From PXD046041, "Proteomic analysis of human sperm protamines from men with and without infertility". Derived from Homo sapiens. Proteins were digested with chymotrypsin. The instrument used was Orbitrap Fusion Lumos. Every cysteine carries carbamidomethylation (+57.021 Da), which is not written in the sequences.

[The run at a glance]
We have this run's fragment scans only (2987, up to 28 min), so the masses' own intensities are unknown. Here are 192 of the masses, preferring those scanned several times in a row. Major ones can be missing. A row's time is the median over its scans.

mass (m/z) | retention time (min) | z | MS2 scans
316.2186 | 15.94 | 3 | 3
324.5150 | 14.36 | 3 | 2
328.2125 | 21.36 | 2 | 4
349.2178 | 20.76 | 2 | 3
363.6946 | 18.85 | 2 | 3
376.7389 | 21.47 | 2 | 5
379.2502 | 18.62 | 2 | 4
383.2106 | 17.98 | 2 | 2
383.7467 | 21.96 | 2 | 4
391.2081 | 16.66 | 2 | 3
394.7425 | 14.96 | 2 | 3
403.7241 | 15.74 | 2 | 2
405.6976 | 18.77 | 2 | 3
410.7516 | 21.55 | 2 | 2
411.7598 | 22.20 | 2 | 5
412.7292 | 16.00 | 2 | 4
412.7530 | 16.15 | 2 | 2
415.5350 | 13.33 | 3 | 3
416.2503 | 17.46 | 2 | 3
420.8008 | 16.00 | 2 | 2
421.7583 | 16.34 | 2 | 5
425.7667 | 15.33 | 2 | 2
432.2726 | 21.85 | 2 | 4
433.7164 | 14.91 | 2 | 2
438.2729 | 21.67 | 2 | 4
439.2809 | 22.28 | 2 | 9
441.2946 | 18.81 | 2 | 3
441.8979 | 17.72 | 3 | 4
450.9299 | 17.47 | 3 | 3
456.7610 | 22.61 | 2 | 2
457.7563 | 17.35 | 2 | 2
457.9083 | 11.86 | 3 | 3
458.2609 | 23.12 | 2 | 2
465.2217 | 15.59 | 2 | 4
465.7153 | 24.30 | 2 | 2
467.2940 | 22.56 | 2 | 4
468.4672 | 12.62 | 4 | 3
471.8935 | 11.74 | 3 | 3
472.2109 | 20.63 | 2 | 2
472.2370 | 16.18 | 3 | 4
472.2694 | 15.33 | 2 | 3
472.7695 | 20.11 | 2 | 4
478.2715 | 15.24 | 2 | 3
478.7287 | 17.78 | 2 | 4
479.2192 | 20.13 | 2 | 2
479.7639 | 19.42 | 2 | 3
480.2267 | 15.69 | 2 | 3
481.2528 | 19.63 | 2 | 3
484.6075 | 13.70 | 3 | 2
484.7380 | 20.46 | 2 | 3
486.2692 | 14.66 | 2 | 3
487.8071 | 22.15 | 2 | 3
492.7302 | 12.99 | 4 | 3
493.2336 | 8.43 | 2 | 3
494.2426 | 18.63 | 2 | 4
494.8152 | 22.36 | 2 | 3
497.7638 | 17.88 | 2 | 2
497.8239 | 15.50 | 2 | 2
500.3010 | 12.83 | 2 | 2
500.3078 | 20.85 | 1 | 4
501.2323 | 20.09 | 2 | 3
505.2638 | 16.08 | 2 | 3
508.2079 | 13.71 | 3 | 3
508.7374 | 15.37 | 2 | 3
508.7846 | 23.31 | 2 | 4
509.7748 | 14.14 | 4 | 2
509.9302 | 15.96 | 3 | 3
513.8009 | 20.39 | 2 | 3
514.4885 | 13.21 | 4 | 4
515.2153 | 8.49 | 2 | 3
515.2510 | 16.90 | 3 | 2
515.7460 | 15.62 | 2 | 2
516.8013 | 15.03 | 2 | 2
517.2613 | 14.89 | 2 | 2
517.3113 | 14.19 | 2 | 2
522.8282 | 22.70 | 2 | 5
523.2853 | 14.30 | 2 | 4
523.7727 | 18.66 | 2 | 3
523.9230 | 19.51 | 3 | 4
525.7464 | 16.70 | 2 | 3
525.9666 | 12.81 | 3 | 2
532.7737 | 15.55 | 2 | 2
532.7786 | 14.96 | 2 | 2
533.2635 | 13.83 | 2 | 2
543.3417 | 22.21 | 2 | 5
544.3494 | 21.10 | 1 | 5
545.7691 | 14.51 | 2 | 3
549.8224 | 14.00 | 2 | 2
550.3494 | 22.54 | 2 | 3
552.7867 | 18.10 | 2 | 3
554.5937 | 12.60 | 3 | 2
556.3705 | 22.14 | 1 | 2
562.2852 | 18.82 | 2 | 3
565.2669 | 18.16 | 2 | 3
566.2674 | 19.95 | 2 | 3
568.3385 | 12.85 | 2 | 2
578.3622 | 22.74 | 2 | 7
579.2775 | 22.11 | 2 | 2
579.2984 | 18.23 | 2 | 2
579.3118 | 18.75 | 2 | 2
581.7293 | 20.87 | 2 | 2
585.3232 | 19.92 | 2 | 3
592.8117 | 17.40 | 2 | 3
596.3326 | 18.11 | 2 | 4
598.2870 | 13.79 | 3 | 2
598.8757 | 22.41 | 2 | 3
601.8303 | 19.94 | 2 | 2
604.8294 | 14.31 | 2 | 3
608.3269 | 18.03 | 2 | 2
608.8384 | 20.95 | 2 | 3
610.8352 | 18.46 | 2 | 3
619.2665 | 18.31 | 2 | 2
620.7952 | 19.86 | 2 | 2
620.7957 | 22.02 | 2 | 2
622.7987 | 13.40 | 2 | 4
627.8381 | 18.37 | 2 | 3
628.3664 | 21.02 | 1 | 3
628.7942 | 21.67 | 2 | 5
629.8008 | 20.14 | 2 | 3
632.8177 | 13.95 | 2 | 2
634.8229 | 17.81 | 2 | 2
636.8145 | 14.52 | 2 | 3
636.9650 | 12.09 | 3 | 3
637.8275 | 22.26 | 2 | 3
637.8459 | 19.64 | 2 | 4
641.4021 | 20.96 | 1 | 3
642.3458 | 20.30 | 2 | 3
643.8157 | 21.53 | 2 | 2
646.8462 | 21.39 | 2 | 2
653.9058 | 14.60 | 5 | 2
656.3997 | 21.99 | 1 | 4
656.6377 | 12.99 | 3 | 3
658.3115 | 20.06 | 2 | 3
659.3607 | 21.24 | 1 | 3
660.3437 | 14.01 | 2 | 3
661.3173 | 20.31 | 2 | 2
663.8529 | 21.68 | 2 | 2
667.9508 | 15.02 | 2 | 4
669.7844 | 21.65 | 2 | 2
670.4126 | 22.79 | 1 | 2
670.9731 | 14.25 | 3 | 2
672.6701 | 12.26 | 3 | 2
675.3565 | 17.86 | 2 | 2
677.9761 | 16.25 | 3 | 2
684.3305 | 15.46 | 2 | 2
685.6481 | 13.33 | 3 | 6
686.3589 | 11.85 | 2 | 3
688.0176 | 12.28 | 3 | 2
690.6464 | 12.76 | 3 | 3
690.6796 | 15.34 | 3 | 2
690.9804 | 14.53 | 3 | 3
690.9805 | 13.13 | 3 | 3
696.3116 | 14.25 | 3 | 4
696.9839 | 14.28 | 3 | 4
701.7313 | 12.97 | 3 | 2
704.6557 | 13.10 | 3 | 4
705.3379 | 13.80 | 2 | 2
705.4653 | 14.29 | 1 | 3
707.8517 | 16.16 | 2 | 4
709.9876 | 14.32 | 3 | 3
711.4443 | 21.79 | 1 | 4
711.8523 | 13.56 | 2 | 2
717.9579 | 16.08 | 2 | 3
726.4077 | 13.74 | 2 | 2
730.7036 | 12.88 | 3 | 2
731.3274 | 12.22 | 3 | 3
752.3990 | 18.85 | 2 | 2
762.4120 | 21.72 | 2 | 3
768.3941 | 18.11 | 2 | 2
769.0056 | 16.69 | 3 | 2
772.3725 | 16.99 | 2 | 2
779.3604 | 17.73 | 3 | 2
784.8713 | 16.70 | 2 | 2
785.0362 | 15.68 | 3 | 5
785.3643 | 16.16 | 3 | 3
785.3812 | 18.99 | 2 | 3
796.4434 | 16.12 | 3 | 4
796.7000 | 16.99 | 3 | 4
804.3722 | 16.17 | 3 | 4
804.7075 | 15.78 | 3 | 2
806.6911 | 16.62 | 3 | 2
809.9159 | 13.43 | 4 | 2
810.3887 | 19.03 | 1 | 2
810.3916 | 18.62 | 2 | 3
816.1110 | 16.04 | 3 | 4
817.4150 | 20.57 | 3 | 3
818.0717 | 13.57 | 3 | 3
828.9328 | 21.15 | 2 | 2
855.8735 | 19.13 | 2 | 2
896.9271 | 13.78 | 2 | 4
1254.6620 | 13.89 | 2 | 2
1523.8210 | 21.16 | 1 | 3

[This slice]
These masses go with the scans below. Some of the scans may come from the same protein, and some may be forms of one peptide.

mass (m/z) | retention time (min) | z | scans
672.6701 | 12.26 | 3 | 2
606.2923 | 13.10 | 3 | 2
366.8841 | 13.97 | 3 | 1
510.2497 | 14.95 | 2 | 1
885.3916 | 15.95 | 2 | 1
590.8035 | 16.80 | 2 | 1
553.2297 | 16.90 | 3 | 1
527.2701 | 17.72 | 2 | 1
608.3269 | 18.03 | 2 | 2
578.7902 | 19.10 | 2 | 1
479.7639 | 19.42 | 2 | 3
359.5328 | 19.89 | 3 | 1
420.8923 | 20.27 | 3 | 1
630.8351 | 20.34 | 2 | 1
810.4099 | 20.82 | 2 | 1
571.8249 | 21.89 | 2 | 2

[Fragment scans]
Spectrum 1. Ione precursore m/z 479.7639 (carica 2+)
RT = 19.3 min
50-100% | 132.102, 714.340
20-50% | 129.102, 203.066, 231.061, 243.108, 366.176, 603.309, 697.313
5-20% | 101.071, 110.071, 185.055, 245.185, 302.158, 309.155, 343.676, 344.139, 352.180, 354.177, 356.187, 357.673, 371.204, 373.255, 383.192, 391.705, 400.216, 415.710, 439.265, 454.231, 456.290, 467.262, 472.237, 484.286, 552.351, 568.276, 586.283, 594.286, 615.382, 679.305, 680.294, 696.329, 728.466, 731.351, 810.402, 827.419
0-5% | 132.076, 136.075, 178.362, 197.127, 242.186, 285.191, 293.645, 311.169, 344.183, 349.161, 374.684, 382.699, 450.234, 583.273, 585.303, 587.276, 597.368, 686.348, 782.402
Identified fragments: 101.071 immonium Q | 132.102 y1 | 203.066 a2 | 231.061 b2 | 242.186 internal-LK | 243.108 internal-NQ | 245.185 y2 | 293.645 b5(2+) | 344.139 b3 | 349.161 b6-NH3(2+) | 357.673 b6(2+) | 371.204 internal-KNQ | 454.231 b4-H2O | 472.237 b4 | 484.286 internal-LKNQ | 568.276 b5-H2O | 586.283 b5 | 615.382 y5 | 686.348 a6 | 696.329 b6-H2O | 697.313 b6-NH3 | 714.340 b6 | 728.466 y6 | 810.402 b7-NH3 | 827.419 b7
Ranking:
1) DDLKNQIL (prob. 90%)
2) DDLKNQII (prob. 10%)
Source protein: Keratin, type I cytoskeletal 10 (KRT10, P13645) (or a close relative), a common contaminant

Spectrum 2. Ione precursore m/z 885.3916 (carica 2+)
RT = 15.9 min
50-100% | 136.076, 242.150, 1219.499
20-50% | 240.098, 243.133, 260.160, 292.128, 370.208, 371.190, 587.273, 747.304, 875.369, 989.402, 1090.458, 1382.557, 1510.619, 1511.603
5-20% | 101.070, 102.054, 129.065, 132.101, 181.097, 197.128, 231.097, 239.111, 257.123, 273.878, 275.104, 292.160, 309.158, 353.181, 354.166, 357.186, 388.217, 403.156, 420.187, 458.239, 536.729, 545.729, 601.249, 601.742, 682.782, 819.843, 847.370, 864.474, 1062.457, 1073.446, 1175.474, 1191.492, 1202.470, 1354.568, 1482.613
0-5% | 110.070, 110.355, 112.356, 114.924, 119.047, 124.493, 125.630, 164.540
Identified fragments: 101.070 immonium Q | 102.054 immonium E | 132.101 y1 | 136.076 immonium Y | 231.097 internal-ET | 242.150 y2-H2O | 243.133 y2-NH3 | 257.123 internal-QQ | 260.160 y2 | 292.128 internal-YQ | 357.186 b3 | 370.208 y3-H2O | 371.190 y3-NH3 | 388.217 y3 | 420.187 internal-YQQ | 458.239 b4 | 536.729 b9-H2O(2+) | 545.729 b9(2+) | 587.273 b5 | 601.249 b10-H2O(2+) | 601.742 b10-NH3(2+) | 682.782 b11-H2O(2+) | 747.304 b6 | 819.843 b13(2+) | 847.370 a7 | 875.369 b7 | 989.402 b8 | 1062.457 a9 | 1073.446 b9-NH3 | 1090.458 b9 | 1202.470 b10-NH3 | 1219.499 b10 | 1354.568 a11 | 1382.557 b11 | 1482.613 a12 | 1510.619 b12
Ranking:
1) RAETECQNTEYQQL (prob. 99%)
Source protein: Keratin, type I cytoskeletal 10 (KRT10, P13645) (or a close relative), a common contaminant

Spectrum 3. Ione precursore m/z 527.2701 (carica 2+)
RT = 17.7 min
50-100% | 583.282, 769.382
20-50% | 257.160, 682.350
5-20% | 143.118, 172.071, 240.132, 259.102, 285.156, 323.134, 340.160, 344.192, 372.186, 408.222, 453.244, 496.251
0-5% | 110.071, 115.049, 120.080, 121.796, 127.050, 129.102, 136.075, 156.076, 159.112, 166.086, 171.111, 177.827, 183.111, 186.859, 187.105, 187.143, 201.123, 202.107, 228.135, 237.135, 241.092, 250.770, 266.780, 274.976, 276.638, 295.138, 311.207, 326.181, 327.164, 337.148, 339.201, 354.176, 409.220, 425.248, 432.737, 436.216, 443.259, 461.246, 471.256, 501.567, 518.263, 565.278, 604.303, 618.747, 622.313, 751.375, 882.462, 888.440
Identified fragments: 115.049 b2 | 120.080 immonium F | 143.118 internal-GL-CO | 159.112 internal-SV-CO | 166.086 y1 | 171.111 internal-GL | 172.071 b3 | 183.111 internal-LS-H2O | 187.105 internal-SV | 201.123 internal-LS | 228.135 internal-GGL | 257.160 a4 | 285.156 b4 | 344.192 a5 | 354.176 b5-H2O | 372.186 b5 | 409.220 y3 | 432.737 y8-H2O(2+) | 436.216 b10-NH3(2+) | 443.259 a6 | 453.244 b6-H2O | 461.246 y9-H2O(2+) | 471.256 b6 | 496.251 y4 | 518.263 precursor-H2O(2+) | 565.278 y5-H2O | 583.282 y5 | 682.350 y6 | 751.375 y7-H2O | 769.382 y7 | 882.462 y8 | 888.440 b10
Ranking:
1) GGGLSVSSSRF (prob. 95%)
2) GGGLSVSSRFS (prob. 5%)
Source protein: Keratin, type I cytoskeletal 14 (KRT14, P02533) (or a close relative), a common contaminant

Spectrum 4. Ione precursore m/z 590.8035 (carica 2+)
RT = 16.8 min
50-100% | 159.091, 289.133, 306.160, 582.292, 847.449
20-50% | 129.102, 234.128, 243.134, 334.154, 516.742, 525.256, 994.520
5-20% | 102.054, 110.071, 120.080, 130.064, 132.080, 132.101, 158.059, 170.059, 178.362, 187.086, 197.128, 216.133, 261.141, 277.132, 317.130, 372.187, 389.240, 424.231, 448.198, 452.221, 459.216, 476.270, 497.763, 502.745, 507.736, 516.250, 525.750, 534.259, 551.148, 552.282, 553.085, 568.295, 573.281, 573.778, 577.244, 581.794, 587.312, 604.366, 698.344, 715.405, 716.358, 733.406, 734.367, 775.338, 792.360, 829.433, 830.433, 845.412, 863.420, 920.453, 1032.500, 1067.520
Identified fragments: 102.054 immonium E | 120.080 immonium F | 132.101 y1 | 159.091 immonium W | 216.133 internal-KS | 243.134 y2-H2O | 261.141 y2 | 306.160 a2 | 334.154 b2 | 372.187 internal-NEK | 389.240 y3 | 424.231 y7(2+) | 448.198 b3 | 452.221 b7-NH3(2+) | 459.216 internal-NEKS | 476.270 y4 | 497.763 y8(2+) | 516.250 b8-H2O(2+) | 516.742 b8-NH3(2+) | 525.256 b8(2+) | 577.244 b4 | 581.794 precursor-H2O(2+) | 582.292 precursor-NH3(2+) | 604.366 y5 | 715.405 y6-H2O | 733.406 y6 | 775.338 b6-NH3 | 792.360 b6 | 829.433 y7-H2O | 830.433 y7-NH3 | 847.449 y7 | 920.453 b7 | 994.520 y8
Ranking:
1) WFNEKSKEL (prob. 99%)
Source protein: Keratin, type I cytoskeletal 10 (KRT10, P13645) (or a close relative), a common contaminant

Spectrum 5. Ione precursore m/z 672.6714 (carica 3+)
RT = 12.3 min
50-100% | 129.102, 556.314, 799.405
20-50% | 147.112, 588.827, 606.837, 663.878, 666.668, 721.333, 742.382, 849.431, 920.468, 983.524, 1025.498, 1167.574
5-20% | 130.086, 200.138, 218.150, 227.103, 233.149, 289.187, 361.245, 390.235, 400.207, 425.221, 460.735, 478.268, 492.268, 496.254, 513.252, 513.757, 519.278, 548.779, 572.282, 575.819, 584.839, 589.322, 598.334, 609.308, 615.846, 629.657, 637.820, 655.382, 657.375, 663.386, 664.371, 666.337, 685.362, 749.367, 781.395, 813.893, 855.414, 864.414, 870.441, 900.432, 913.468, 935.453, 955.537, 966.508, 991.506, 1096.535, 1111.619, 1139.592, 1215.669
Identified fragments: 129.102 y1-H2O | 130.086 y1-NH3 | 147.112 y1 | 200.138 y2-H2O | 218.150 y2 | 227.103 internal-PE | 289.187 y3 | 390.235 y4 | 400.207 b8(2+) | 425.221 y8(2+) | 460.735 y9(2+) | 496.254 y10(2+) | 513.252 b10(2+) | 513.757 b10(2+) M+1 | 519.278 y5 | 548.779 b11(2+) | 572.282 b5 | 609.308 y12(2+) | 629.657 y19(3+) | 637.820 y13(2+) | 666.668 precursor-H2O(3+) | 685.362 b6 | 721.333 y7 | 742.382 b7 | 749.367 b15(2+) | 781.395 b8-H2O | 799.405 b8 | 813.893 b16(2+) | 849.431 y8 | 855.414 b17-H2O(2+) | 864.414 b17(2+) | 920.468 y9 | 935.453 b19(2+) | 991.506 y10 | 1025.498 b10 | 1096.535 b11 | 1167.574 b12
Ranking:
1) ESRAQLGGPEAAKSDETAAK (prob. 99%)
Source protein: Heat shock protein beta-1 (HSPB1, P04792)

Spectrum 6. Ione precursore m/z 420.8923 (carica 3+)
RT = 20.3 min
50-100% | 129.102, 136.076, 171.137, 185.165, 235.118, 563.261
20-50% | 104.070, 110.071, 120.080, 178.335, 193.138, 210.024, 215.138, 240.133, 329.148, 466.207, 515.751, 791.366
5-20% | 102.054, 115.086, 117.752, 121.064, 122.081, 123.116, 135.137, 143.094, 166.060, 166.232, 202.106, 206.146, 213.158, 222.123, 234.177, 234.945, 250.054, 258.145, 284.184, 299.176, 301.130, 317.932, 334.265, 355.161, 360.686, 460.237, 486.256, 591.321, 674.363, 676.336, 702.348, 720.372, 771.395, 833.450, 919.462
Identified fragments: 102.054 immonium E | 110.071 immonium H | 120.080 immonium F | 136.076 immonium Y | 185.165 a2 | 213.158 b2 | 329.148 y2 | 460.237 y7(2+) | 466.207 y3 | 486.256 internal-IEKD | 515.751 y8-H2O(2+) | 563.261 y4 | 676.336 y5 | 791.366 y6 | 919.462 y7
Ranking:
1) VIEKDLPHYF (prob. 99%)
Source protein: Phospholipid hydroperoxide glutathione peroxidase GPX4 (GPX4, P36969)

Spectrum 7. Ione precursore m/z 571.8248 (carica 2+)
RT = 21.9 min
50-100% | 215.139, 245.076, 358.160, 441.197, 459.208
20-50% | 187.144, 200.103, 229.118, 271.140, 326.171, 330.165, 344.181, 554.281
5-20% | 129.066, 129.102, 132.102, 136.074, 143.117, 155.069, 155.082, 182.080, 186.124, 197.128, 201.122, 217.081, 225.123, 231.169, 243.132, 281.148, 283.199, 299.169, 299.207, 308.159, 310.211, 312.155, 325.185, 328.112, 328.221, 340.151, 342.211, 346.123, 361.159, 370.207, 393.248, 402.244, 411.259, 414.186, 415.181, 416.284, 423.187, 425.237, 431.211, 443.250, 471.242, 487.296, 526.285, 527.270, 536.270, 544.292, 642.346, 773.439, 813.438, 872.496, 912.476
Identified fragments: 129.066 b2 | 132.102 y1 | 200.103 b3 | 231.169 y2 | 271.140 b4 | 342.211 a5 | 370.207 b5 | 416.284 y4 | 773.439 y7 | 912.476 b10
Ranking:
1) AGAAVDELGKVL (prob. 90%)
Source protein: Phosphatidylethanolamine-binding protein 1 (PEBP1, P30086)

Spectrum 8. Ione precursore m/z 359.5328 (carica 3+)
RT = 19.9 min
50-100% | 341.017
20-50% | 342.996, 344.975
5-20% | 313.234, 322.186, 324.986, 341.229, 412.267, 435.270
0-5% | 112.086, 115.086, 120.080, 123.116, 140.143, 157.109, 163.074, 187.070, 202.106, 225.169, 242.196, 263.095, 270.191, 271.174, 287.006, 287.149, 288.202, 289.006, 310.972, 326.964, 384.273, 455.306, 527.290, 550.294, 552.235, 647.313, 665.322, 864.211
Identified fragments: 112.086 immonium R-NH3 | 120.080 immonium F | 242.196 a2 | 270.191 b2 | 271.174 y2-NH3 | 288.202 y2 | 313.234 a3 | 341.229 b3 | 384.273 a4 | 412.267 b4 | 435.270 y3 | 527.290 b5 | 550.294 y4 | 647.313 y5-H2O | 665.322 y5
Ranking:
1) RLAADDFRL (prob. 99%)
Source protein: Keratin, type I cytoskeletal 10 (KRT10, P13645) (or a close relative), a common contaminant

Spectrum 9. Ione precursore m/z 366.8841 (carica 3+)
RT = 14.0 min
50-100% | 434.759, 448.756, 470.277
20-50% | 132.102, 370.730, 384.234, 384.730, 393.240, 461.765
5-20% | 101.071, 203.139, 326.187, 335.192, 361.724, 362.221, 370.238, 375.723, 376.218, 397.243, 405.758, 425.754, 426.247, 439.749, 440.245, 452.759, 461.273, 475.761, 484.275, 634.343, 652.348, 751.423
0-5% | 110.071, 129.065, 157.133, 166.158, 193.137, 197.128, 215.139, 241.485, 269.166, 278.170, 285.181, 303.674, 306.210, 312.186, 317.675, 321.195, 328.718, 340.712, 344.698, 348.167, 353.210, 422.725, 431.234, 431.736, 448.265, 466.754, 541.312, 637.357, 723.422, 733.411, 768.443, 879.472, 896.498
Identified fragments: 101.071 immonium Q | 132.102 y1 | 203.139 y2 | 215.139 a2 | 269.166 b4-H2O(2+) | 278.170 b4(2+) | 326.187 b5-H2O(2+) | 335.192 b5(2+) | 375.723 b6-H2O(2+) | 376.218 b6-NH3(2+) | 384.730 b6(2+) | 439.749 b7-H2O(2+) | 440.245 b7-NH3(2+) | 448.756 b7(2+) | 475.761 b8-NH3(2+) | 484.275 b8(2+) | 652.348 b5-NH3 | 751.423 b6-NH3 | 768.443 b6 | 879.472 b7-NH3 | 896.498 b7
Ranking:
1) ELRRNVQAL (prob. 99%)
Source protein: Keratin, type I cytoskeletal 10 (KRT10, P13645) (or a close relative), a common contaminant

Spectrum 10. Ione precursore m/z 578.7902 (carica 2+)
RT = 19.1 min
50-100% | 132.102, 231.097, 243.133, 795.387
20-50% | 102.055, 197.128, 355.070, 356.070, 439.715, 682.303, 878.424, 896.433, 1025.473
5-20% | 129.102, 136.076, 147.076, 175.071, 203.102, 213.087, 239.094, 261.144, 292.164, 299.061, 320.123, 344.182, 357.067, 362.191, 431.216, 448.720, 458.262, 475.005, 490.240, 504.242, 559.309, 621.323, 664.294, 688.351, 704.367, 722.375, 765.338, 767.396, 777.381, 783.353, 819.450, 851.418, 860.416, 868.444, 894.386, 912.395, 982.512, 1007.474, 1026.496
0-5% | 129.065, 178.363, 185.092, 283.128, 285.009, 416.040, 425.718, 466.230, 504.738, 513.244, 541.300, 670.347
Identified fragments: 102.055 immonium E | 132.102 y1 | 136.076 immonium Y | 147.076 a2 | 175.071 b2 | 203.102 internal-TE-CO | 213.087 internal-TE-H2O | 231.097 internal-TE | 243.133 y2-H2O | 261.144 y2 | 292.164 internal-YK | 320.123 b3-H2O | 344.182 y3-H2O | 362.191 y3 | 431.216 internal-SEIT | 439.715 b8-H2O(2+) | 448.720 b8(2+) | 458.262 internal-KSEI | 466.230 b4 | 504.242 b9-H2O(2+) | 513.244 b9(2+) | 664.294 b6-H2O | 682.303 b6 | 767.396 a7 | 777.381 b7-H2O | 795.387 b7 | 819.450 y7 | 868.444 a8 | 878.424 b8-H2O | 896.433 b8 | 982.512 y8 | 1007.474 b9-H2O | 1025.473 b9
Ranking:
1) SSYKSEITEL (prob. 99%)
Source protein: Keratin, type I cytoskeletal 10 (KRT10, P13645) (or a close relative), a common contaminant

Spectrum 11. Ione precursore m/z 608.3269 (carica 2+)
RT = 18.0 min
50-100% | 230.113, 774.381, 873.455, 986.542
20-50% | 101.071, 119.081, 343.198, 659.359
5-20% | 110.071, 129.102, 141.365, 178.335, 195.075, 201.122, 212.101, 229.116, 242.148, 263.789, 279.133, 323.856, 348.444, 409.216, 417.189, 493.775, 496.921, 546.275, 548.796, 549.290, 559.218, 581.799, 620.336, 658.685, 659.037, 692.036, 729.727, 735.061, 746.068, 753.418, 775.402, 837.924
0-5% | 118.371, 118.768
Identified fragments: 101.071 immonium Q | 110.071 immonium H | 201.122 internal-DL-CO | 212.101 b2-H2O | 229.116 internal-DL | 230.113 b2 | 242.148 internal-QL | 343.198 b3 | 409.216 y3 | 493.775 y8(2+) | 546.275 y4 | 548.796 y9-H2O(2+) | 549.290 y9-NH3(2+) | 659.359 y5 | 774.381 y6 | 873.455 y7 | 986.542 y8
Ranking:
1) TQLVDLHARY (prob. 99%)
Source protein: Phospholipid hydroperoxide glutathione peroxidase GPX4 (GPX4, P36969)

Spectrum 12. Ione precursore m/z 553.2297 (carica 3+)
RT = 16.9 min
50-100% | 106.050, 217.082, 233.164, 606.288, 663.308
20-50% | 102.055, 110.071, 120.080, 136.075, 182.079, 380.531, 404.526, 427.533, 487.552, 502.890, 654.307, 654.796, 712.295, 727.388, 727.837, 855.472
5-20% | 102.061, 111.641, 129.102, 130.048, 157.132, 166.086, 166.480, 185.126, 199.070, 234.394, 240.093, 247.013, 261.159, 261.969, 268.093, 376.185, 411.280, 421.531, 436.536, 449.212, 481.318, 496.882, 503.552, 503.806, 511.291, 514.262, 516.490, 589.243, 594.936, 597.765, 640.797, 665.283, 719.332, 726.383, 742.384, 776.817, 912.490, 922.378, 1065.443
Identified fragments: 102.055 immonium E | 106.050 y1 | 110.071 immonium H | 120.080 immonium F | 217.082 y2-H2O | 233.164 a2 | 261.159 b2 | 376.185 b3 | 514.262 b9(2+) | 589.243 b10-NH3(2+) | 597.765 b10(2+) | 606.288 b11-H3PO4(2+) | 663.308 b12-H3PO4(2+) | 712.295 b12(2+) | 742.384 b6 | 776.817 b13(2+) | 855.472 b7 | 912.490 b8
Ranking:
1) LFDKHTLGDS(+79.97)DNES (prob. 98%)
Source protein: Ferritin heavy chain (FTH1, P02794)

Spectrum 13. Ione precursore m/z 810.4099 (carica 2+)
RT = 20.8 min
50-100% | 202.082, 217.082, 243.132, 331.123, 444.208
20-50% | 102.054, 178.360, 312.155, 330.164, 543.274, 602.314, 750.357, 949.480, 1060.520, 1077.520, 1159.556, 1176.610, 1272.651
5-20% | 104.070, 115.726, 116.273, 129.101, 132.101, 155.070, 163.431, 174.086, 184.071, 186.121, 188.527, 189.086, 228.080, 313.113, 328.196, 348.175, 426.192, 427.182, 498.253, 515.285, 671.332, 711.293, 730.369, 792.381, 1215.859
Identified fragments: 102.054 immonium E | 132.101 y1 | 174.086 a2 | 184.071 b2-H2O | 186.121 internal-GK | 189.086 internal-SE-CO | 202.082 b2 | 217.082 internal-SE | 243.132 y2-H2O | 313.113 b3-H2O | 330.164 y3-H2O | 331.123 b3 | 348.175 y3 | 426.192 b4-H2O | 427.182 b4-NH3 | 444.208 b4 | 543.274 b5 | 671.332 b6 | 949.480 y9 | 1060.520 y10-NH3 | 1159.556 b11 | 1176.610 y11 | 1272.651 b12
Ranking:
1) NSELVQSGKSEISEL (prob. 99%)
Source protein: Keratin, type I cytoskeletal 14 (KRT14, P02533) (or a close relative), a common contaminant

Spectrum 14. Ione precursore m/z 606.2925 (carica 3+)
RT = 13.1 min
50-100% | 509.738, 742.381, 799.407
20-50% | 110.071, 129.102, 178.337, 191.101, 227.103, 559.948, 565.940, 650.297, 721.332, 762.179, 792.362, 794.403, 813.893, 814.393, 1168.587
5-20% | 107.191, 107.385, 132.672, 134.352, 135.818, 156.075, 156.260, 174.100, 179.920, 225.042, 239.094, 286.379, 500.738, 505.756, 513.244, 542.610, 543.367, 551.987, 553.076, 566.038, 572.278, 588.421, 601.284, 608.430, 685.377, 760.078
Compared with scan 5, the neutral mass is about 199.14 Da lighter. Shared peaks include scan 5's b5, b7, b8, b10(2+) and b16(2+). Moved by the same mass, divided by the ion's charge: that scan's y4 to 191.101 (y2 here), y8 to 650.297 (y6 here), y9 to 721.332 (y7 here), y10 to 792.362 (y8 here), y12(2+) to 509.738 (y10(2+) here).
Identified fragments: 191.101 y2 | 500.738 y10-H2O(2+) | 509.738 y10(2+) | 513.244 b10(2+) | 572.278 b5 | 650.297 y6 | 721.332 y7 | 742.381 b7 | 792.362 y8 | 799.407 b8 | 813.893 b16(2+) | 814.393 b16(2+) M+1
Ranking:
1) ESRAQLGGPEAAKSDETA (prob. 90%)
Source protein: Heat shock protein beta-1 (HSPB1, P04792)

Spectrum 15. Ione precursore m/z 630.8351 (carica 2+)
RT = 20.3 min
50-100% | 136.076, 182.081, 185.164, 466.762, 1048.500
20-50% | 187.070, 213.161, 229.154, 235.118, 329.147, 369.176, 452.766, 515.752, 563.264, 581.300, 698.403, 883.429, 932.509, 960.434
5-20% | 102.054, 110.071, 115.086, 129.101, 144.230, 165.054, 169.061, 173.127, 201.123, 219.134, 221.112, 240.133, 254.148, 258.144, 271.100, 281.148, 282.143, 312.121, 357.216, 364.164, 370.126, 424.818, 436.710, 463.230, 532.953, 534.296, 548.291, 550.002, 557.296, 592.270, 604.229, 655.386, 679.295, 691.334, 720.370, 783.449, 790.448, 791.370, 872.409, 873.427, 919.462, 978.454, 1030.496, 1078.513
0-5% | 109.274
Same neutral mass as scan 6, in a different charge state and at about the same time. Shared peaks include scan 6's b2, y2, y4, y6 and y7.
Identified fragments: 102.054 immonium E | 110.071 immonium H | 136.076 immonium Y | 185.164 a2 | 213.161 b2 | 235.118 internal-PH | 240.133 internal-EK-H2O | 258.144 internal-EK | 329.147 y2 | 463.230 internal-DLPH | 466.762 b8(2+) | 515.752 y8-H2O(2+) | 548.291 b9(2+) | 563.264 y4 | 581.300 y9(2+) | 698.403 b6 | 791.370 y6 | 919.462 y7 | 932.509 b8 | 1030.496 y8-H2O | 1048.500 y8
Ranking:
1) VIEKDLPHYF (prob. 99%)
Source protein: Phospholipid hydroperoxide glutathione peroxidase GPX4 (GPX4, P36969)

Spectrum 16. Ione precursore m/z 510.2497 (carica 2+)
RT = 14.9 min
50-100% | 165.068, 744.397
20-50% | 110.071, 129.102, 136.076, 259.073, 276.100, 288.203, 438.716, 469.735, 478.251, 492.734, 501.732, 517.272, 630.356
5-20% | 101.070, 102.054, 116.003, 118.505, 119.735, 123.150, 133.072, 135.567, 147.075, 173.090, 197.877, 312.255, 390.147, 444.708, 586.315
Identified fragments: 101.070 immonium Q | 259.073 b2-NH3 | 276.100 b2 | 288.203 y2 | 390.147 b3 | 478.251 precursor-CH4SO(2+) | 501.732 precursor-NH3(2+) | 517.272 y4 | 630.356 y5 | 744.397 y6
Ranking:
1) M(+15.99)QNLNDRL (prob. 99%)
Source protein: Keratin, type I cytoskeletal 10 (KRT10, P13645) (or a close relative), a common contaminant

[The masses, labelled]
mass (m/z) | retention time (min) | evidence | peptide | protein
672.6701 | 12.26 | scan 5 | ESRAQLGGPEAAKSDETAAK | HSPB1
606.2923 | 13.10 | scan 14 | ESRAQLGGPEAAKSDETA | HSPB1
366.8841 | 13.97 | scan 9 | ELRRNVQAL | KRT10 (or a close relative), a contaminant
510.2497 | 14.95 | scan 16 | M(+15.99)QNLNDRL | KRT10 (or a close relative), a contaminant
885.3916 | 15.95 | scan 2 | RAETECQNTEYQQL | KRT10 (or a close relative), a contaminant
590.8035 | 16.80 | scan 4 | WFNEKSKEL | KRT10 (or a close relative), a contaminant
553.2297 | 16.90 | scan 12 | LFDKHTLGDS(+79.97)DNES | FTH1
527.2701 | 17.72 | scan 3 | GGGLSVSSSRF | KRT14 (or a close relative), a contaminant
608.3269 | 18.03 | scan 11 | TQLVDLHARY | GPX4
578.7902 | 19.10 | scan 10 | SSYKSEITEL | KRT10 (or a close relative), a contaminant
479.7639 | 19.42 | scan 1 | DDLKNQIL | KRT10 (or a close relative), a contaminant
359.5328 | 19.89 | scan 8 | RLAADDFRL | KRT10 (or a close relative), a contaminant
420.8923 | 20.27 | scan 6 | VIEKDLPHYF | GPX4
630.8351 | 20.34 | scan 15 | VIEKDLPHYF | GPX4
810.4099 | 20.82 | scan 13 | NSELVQSGKSEISEL | KRT14 (or a close relative), a contaminant
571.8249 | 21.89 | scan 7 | AGAAVDELGKVL | PEBP1

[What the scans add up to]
- Scans 1, 2, 4, 8, 9, 10 and 16: 7 peptides of Keratin, type I cytoskeletal 10 (KRT10, P13645), a common contaminant. These scans cover residues 150-157, 204-211, 228-236, 339-347, 359-375 and 422-435 of its 584 residues. 3 of the peptides could also come from a close relative.
- Scans 3 and 13: 2 peptides of Keratin, type I cytoskeletal 14 (KRT14, P02533), a common contaminant. These scans cover residues 47-57 and 320-334 of its 472 residues. 1 of the peptides could also come from a close relative.
- Scans 5 and 14: 2 peptides of Heat shock protein beta-1 (HSPB1, P04792). These scans cover residues 186-205 of its 205 residues.
- Scans 6, 11 and 15: 2 peptides of Phospholipid hydroperoxide glutathione peroxidase GPX4 (GPX4, P36969). These scans cover residues 81-90 and 188-197 of its 197 residues.